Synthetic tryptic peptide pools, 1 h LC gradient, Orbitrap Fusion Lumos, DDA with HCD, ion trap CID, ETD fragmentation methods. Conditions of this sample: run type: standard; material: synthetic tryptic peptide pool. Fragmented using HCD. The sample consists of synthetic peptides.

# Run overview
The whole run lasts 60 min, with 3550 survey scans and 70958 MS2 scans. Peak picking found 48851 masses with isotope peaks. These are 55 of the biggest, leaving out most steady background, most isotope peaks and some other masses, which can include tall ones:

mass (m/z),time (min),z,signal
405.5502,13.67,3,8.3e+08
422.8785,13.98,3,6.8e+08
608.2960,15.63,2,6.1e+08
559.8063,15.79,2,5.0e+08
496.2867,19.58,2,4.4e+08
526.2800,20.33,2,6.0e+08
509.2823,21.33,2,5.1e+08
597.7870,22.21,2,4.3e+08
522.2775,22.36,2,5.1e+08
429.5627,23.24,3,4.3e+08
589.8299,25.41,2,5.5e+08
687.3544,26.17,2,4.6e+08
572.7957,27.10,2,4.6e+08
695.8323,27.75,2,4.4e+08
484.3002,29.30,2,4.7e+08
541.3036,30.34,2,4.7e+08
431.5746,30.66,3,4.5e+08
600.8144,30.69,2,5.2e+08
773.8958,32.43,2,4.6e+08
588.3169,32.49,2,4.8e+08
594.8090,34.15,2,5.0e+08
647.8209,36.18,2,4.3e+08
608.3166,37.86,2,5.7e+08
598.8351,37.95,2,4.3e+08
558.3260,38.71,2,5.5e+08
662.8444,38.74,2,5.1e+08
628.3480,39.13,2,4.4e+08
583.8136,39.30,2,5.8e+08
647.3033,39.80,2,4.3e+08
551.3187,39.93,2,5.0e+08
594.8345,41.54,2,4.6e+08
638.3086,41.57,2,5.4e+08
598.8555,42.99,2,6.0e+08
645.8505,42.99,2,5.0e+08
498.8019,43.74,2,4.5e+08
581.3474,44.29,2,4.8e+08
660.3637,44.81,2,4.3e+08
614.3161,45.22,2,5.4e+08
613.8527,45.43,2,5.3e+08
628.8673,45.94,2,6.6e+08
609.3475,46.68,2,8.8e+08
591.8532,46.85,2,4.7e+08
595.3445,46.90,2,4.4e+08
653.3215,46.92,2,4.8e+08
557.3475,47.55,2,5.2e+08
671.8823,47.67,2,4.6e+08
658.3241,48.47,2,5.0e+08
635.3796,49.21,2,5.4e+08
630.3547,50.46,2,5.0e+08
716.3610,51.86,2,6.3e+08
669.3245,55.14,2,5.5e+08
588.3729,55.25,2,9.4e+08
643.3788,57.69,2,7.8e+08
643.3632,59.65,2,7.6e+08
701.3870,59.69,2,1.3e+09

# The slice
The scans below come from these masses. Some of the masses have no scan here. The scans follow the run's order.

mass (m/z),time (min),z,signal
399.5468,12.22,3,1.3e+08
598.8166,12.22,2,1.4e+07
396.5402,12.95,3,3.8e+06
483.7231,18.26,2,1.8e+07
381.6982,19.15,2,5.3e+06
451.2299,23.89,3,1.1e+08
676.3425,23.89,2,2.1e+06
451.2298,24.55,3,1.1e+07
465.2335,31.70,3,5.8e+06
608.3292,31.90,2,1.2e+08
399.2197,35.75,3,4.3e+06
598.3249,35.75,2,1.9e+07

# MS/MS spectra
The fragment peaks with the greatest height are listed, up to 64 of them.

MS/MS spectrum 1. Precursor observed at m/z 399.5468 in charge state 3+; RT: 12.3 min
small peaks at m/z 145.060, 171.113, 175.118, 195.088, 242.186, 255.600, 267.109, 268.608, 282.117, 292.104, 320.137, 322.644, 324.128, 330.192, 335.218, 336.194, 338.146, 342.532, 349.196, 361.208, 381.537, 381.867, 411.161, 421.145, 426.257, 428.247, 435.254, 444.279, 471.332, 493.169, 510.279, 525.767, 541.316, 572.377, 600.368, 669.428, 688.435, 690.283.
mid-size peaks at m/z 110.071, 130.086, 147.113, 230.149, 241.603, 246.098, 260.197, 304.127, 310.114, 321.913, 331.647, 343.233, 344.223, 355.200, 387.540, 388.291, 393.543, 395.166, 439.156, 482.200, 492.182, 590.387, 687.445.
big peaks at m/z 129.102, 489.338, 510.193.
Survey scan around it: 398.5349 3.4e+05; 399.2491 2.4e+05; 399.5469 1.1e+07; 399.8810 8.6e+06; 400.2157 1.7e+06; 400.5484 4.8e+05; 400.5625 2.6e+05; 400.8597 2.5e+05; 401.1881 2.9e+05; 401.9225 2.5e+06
Annotation: 147.113 y1, 260.197 y2, 388.291 y3, 489.338 y4, 590.387 y5, 687.445 y6, 344.223 y6++, 361.208 y10+++, 310.114 b3, 439.156 b4, 510.193 b5, 255.600 b5++, 304.127 b6++, 525.767 b10++, 129.102 y1-H2O, 130.086 y1-NH3, 242.186 y2-H2O, 471.332 y4-H2O, 572.377 y5-H2O, 669.428 y6-H2O, 335.218 y6-H2O++, 435.254 y8-H2O++, 292.104 b3-H2O, 421.145 b4-H2O, 492.182 b5-H2O, 493.169 b5-NH3, 690.283 b7-H2O, 145.060 a2, 282.117 a3, 411.161 a4, 482.200 a5, 393.543 prec-H2O+++, 195.088 int GH, 230.149 int TK, 267.109 int HE, 320.137 int HEA-H2O, 324.128 int GHE, 338.146 int HEA, 343.233 int TKI, 395.166 int GHEA, 428.247 int PTTK, 444.279 int TTKI, 110.071 immonium H
Best match: N(+0.98)GHEAPTTKIK
ID confidence: 0.99

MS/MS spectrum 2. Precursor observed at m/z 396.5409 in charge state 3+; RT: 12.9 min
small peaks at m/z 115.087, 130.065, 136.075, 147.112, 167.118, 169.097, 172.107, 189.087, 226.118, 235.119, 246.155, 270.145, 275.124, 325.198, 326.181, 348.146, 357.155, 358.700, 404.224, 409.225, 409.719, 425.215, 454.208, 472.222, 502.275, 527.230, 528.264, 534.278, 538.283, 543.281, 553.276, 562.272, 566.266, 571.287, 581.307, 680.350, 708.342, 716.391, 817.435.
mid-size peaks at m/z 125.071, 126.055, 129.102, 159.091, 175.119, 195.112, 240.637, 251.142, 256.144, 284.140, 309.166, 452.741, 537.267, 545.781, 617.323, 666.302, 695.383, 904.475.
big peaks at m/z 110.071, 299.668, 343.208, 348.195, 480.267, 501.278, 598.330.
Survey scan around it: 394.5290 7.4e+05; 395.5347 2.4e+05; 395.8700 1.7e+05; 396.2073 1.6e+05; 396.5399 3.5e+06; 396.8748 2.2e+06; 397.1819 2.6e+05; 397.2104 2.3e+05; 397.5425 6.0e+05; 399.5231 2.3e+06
Annotation: 175.119 y1, 246.155 y2, 343.208 y3, 172.107 y3++, 480.267 y4, 240.637 y4++, 617.323 y5, 309.166 y5++, 716.391 y6, 358.700 y6++, 817.435 y7, 409.225 y7++, 904.475 y8, 452.741 y8++, 545.781 y9++, 284.140 b2, 472.222 b4, 571.287 b5, 708.342 b6, 325.198 y3-H2O, 326.181 y3-NH3, 537.267 y9-NH3++, 454.208 b4-H2O, 553.276 b5-H2O, 256.144 a2, 680.350 a6, 169.097 int PA, 189.087 int ST, 235.119 int HP, 275.124 int HH, 425.215 int STVH, 110.071 immonium H, 159.091 immonium W
Best match: PWSTVHHPAR
ID confidence: 0.99

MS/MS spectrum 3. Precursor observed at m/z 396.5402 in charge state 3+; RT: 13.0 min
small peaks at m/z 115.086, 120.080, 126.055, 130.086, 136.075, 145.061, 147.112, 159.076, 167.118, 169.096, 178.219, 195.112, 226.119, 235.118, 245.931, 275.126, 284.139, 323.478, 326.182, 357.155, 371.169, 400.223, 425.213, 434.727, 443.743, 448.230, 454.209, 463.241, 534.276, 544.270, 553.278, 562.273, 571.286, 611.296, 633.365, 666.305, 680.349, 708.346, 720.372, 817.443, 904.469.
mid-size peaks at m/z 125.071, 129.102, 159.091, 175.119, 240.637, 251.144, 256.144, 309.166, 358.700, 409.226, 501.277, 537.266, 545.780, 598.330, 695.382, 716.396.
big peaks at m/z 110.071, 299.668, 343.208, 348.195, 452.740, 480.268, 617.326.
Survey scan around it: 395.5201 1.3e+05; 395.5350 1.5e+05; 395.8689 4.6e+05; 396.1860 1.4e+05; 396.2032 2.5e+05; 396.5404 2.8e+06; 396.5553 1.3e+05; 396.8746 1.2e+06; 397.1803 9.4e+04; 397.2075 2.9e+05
The same precursor as scan 2 and at about the same time. Shared peaks include that scan's y5++, y6, y6++, y7, y7++, y8, y8++ and y9++.
Annotation: 175.119 y1, 343.208 y3, 480.268 y4, 240.637 y4++, 617.326 y5, 309.166 y5++, 716.396 y6, 358.700 y6++, 817.443 y7, 409.226 y7++, 904.469 y8, 452.740 y8++, 545.780 y9++, 284.139 b2, 371.169 b3, 571.286 b5, 708.346 b6, 326.182 y3-NH3, 463.241 y4-NH3, 400.223 y7-H2O++, 537.266 y9-NH3++, 454.209 b4-H2O, 553.278 b5-H2O, 256.144 a2, 680.349 a6, 169.096 int PA, 235.118 int HP, 275.126 int HH, 425.213 int STVH, 110.071 immonium H, 159.091 immonium W
Best match: PWSTVHHPAR
ID confidence: 0.99

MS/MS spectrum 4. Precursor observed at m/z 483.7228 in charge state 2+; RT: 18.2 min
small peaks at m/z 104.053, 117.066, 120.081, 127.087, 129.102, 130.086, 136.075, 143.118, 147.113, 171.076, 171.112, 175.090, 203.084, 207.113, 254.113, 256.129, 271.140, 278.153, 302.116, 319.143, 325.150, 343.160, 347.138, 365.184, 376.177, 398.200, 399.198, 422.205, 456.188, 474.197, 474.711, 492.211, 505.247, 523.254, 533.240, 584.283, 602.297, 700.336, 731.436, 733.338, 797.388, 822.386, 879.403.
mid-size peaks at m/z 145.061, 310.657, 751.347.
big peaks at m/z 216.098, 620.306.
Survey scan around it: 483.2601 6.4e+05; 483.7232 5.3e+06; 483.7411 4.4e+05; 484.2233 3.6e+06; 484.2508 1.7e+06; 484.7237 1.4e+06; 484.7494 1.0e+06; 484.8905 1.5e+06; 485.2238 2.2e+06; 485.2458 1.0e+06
Annotation: 147.113 y1, 278.153 y2, 365.184 y3, 422.205 y4, 523.254 y5, 620.306 y6, 310.657 y6++, 751.347 y7, 376.177 y7++, 822.386 y8, 879.403 y9, 145.061 b2, 216.098 b3, 347.138 b4, 129.102 y1-H2O, 130.086 y1-NH3, 505.247 y5-H2O, 602.297 y6-H2O, 733.338 y7-H2O, 117.066 a2, 319.143 a4, 175.090 int AM-CO, 203.084 int AM, 256.129 int PTG, 343.160 int PTGS, 474.197 int PTGSM, 104.053 immonium M
Best match: SGAMPTGSMK
ID confidence: 0.99

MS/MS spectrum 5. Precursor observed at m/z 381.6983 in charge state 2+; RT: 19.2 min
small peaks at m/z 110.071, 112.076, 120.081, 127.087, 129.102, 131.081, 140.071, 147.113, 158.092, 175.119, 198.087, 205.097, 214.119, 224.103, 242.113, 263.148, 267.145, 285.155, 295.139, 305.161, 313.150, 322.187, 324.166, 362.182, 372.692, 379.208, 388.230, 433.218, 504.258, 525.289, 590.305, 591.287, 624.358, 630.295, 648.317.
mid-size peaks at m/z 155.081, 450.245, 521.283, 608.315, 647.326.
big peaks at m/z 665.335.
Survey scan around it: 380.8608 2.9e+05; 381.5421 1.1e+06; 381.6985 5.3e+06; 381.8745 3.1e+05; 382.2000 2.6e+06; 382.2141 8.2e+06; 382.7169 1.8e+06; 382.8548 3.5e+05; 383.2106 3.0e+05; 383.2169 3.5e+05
Annotation: 175.119 y1, 322.187 y2, 379.208 y3, 450.245 y4, 521.283 y5, 608.315 y6, 665.335 y7, 155.081 b2, 242.113 b3, 313.150 b4, 158.092 y1-NH3, 305.161 y2-NH3, 362.182 y3-NH3, 433.218 y4-NH3, 504.258 y5-NH3, 590.305 y6-H2O, 591.287 y6-NH3, 647.326 y7-H2O, 324.166 y7-H2O++, 224.103 b3-H2O, 295.139 b4-H2O, 127.087 a2, 214.119 a3, 285.155 a4, 372.692 prec-H2O++, 205.097 int GF, 120.081 immonium F
Best match: PGSAAGFR
ID confidence: 0.99

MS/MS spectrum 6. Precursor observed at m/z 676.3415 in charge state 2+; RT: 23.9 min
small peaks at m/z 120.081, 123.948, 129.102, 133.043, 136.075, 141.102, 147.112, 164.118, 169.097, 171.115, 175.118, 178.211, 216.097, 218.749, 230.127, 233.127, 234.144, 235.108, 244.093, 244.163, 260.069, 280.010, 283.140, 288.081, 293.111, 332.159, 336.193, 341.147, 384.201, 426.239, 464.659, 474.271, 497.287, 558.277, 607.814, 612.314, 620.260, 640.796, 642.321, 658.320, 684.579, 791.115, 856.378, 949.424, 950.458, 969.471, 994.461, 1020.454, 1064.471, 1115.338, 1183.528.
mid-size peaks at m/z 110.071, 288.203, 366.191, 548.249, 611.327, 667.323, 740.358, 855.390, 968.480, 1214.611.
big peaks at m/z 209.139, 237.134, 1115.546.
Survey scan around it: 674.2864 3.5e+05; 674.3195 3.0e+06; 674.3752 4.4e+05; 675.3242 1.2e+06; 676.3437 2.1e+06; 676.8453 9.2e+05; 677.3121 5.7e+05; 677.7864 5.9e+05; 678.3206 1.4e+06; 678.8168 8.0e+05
Annotation: 175.118 y1, 288.203 y2, 474.271 y4, 611.327 y5, 740.358 y6, 855.390 y7, 968.480 y8, 1115.546 y9, 558.277 y9++, 1214.611 y10, 607.814 y10++, 237.134 b2, 384.201 b3, 497.287 b4, 612.314 b5, 1064.471 b9, 950.458 y8-H2O, 366.191 b3-H2O, 209.139 a2, 667.323 prec-H2O++, 110.071 immonium H, 120.081 immonium F, 969.471 y8 M+1
Best match: HVFIDEHGEIR
ID confidence: 0.99

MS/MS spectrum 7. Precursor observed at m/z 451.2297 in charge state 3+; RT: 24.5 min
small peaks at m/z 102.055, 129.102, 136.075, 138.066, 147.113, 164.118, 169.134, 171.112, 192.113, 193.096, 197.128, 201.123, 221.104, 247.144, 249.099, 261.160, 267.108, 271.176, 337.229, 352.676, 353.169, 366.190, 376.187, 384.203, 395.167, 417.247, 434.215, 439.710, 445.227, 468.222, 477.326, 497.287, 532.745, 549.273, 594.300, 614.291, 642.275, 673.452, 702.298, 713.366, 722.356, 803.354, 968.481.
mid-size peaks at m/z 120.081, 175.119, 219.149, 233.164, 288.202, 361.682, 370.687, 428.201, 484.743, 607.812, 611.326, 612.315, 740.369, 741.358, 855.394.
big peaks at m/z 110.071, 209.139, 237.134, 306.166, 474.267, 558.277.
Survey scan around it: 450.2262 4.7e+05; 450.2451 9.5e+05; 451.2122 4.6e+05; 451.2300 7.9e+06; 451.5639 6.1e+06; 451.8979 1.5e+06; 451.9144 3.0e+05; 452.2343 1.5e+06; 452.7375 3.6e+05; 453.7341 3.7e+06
The same neutral mass as scan 6, in a different charge state. Shared peaks include that scan's y2, y4, y5, y6, y7, y8, y9++ and y10++.
Annotation: 175.119 y1, 288.202 y2, 417.247 y3, 474.267 y4, 611.326 y5, 306.166 y5++, 740.369 y6, 370.687 y6++, 855.394 y7, 428.201 y7++, 968.481 y8, 484.743 y8++, 558.277 y9++, 607.812 y10++, 237.134 b2, 384.203 b3, 497.287 b4, 612.315 b5, 741.358 b6, 439.710 b7++, 468.222 b8++, 532.745 b9++, 271.176 y2-NH3, 722.356 y6-H2O, 361.682 y6-H2O++, 549.273 y9-H2O++, 366.190 b3-H2O, 594.300 b5-H2O, 209.139 a2, 713.366 a6, 445.227 prec-H2O+++, 219.149 int VF-CO, 233.164 int FI-CO, 247.144 int VF, 249.099 int EH-H2O, 261.160 int FI, 267.108 int EH, 376.187 int FID, 102.055 immonium E, 110.071 immonium H, 120.081 immonium F
Best match: HVFIDEHGEIR
ID confidence: 0.99

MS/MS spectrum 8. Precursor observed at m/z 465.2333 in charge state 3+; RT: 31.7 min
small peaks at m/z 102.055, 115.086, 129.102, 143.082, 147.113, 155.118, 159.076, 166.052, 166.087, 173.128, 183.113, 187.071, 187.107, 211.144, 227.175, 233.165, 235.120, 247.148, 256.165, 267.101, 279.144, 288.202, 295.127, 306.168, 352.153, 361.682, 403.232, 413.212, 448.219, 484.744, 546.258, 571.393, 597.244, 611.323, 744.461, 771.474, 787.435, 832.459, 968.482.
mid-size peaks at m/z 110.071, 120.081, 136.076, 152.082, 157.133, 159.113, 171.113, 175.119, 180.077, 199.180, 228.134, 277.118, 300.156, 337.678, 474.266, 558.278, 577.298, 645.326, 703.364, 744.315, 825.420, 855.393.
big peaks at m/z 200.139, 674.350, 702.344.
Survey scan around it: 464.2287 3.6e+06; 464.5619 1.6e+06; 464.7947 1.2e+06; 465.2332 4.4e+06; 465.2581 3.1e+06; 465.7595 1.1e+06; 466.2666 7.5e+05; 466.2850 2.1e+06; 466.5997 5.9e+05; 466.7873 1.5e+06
Against scan 6, this peptide measures about 42.01 Da heavier. Recurring here: that scan's y1, y2, y4, y5, y7, y8 and y9++. Shifted by that mass: that scan's b2 to 279.144.
Annotation: 175.119 y1, 288.202 y2, 474.266 y4, 611.323 y5, 306.168 y5++, 855.393 y7, 968.482 y8, 484.744 y8++, 558.278 y9++, 180.077 b1, 279.144 b2, 361.682 y6-H2O++, 152.082 a1, 300.156 int GEI, 102.055 immonium E, 110.071 immonium H, 120.081 immonium F
Best match: (+42.01)-HVFIDEHGEIR
ID confidence: 0.99

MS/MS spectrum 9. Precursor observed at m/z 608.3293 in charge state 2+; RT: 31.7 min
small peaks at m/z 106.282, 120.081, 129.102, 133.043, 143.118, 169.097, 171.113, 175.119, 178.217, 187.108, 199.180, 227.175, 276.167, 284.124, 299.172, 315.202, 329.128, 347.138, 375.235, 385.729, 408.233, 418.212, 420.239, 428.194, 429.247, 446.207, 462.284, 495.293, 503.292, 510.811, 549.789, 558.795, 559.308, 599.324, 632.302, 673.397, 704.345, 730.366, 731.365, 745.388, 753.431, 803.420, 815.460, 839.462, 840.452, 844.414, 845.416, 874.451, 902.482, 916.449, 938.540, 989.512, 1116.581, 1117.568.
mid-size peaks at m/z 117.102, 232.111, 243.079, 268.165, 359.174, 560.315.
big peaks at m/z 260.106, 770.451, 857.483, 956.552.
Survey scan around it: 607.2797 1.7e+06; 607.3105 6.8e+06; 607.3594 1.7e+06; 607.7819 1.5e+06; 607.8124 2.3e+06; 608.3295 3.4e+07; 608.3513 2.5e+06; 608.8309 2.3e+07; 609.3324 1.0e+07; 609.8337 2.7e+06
Annotation: 175.119 y1, 276.167 y2, 375.235 y3, 503.292 y4, 560.315 y5, 673.397 y6, 770.451 y7, 385.729 y7++, 857.483 y8, 429.247 y8++, 956.552 y9, 1116.581 y10, 558.795 y10++, 260.106 b2, 359.174 b3, 446.207 b4, 753.431 y7-NH3, 840.452 y8-NH3, 420.239 y8-H2O++, 938.540 y9-H2O, 549.789 y10-H2O++, 428.194 b4-H2O, 232.111 a2, 418.212 a4, 599.324 prec-H2O++, 143.118 int LG-CO, 169.097 int VS-H2O, 171.113 int LG, 187.108 int VS, 268.165 int PLG, 299.172 int LGQ, 329.128 int C(+57.02)VS-H2O, 347.138 int C(+57.02)VS, 495.293 int PLGQV, 133.043 immonium C(cam), 1117.568 y10 M+1
Best match: VC(+57.02)VSPLGQVTR
ID confidence: 0.99

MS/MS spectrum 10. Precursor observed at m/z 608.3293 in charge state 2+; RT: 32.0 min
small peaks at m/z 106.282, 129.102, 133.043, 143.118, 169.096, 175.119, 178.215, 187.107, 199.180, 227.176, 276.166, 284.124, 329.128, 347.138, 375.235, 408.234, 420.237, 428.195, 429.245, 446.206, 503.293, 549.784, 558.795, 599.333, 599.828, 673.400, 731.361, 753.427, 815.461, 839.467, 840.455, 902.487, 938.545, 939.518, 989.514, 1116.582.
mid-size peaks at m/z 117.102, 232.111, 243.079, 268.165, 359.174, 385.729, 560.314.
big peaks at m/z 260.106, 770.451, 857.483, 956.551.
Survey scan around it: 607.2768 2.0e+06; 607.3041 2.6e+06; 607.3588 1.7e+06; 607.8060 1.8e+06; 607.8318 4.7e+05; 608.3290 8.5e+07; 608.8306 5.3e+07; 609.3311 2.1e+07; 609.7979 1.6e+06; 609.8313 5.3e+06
The same precursor as scan 9 and at about the same time. Recurring here: scan 9's y6, y7, y7++, y8, y8++, y9, y10 and y10++.
Annotation: 175.119 y1, 276.166 y2, 375.235 y3, 503.293 y4, 560.314 y5, 673.400 y6, 770.451 y7, 385.729 y7++, 857.483 y8, 429.245 y8++, 956.551 y9, 1116.582 y10, 558.795 y10++, 260.106 b2, 359.174 b3, 446.206 b4, 753.427 y7-NH3, 839.467 y8-H2O, 840.455 y8-NH3, 420.237 y8-H2O++, 938.545 y9-H2O, 939.518 y9-NH3, 549.784 y10-H2O++, 428.195 b4-H2O, 232.111 a2, 169.096 int VS-H2O, 187.107 int VS, 268.165 int PLG, 329.128 int C(+57.02)VS-H2O, 347.138 int C(+57.02)VS, 133.043 immonium C(cam)
Best match: VC(+57.02)VSPLGQVTR
ID confidence: 0.99

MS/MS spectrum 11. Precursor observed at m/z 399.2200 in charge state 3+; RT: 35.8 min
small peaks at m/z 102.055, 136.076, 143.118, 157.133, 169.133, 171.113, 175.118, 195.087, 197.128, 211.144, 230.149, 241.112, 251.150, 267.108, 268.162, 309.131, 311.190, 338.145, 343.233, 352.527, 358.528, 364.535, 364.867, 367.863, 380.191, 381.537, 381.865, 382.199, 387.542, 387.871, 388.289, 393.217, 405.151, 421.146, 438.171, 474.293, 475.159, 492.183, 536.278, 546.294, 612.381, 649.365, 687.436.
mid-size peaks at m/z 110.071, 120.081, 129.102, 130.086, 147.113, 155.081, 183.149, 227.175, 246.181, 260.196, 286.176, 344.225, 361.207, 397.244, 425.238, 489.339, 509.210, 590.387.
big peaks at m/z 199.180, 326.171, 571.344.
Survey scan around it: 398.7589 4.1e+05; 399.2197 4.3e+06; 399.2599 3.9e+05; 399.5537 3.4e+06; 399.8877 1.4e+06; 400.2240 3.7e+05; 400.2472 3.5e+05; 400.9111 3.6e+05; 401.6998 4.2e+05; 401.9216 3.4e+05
Relative to scan 1, this peptide measures about 0.98 Da lighter. Recurring here: that scan's y1, y2, y3, y4, y5, y6, y6++ and y10+++. Moved by the same mass: that scan's b3 to 309.131, b4 to 438.171, b5 to 509.210.
Annotation: 147.113 y1, 260.196 y2, 388.289 y3, 489.339 y4, 590.387 y5, 687.436 y6, 344.225 y6++, 361.207 y10+++, 309.131 b3, 438.171 b4, 509.210 b5, 129.102 y1-H2O, 130.086 y1-NH3, 421.146 b4-NH3, 492.183 b5-NH3, 393.217 prec-H2O+++, 338.145 int HEA, 343.233 int TKI, 102.055 immonium E, 110.071 immonium H
Best match: NGHEAPTTKIK
ID confidence: 0.99

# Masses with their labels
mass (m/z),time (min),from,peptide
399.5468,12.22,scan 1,N(+0.98)GHEAPTTKIK
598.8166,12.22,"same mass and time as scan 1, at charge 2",N(+0.98)GHEAPTTKIK
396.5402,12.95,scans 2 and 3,PWSTVHHPAR
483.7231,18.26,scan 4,SGAMPTGSMK
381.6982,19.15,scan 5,PGSAAGFR
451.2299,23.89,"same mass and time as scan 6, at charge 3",HVFIDEHGEIR
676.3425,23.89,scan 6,HVFIDEHGEIR
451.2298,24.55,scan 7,HVFIDEHGEIR
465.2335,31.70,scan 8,(+42.01)-HVFIDEHGEIR
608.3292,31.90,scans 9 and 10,VC(+57.02)VSPLGQVTR
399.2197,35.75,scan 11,NGHEAPTTKIK
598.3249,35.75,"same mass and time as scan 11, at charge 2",NGHEAPTTKIK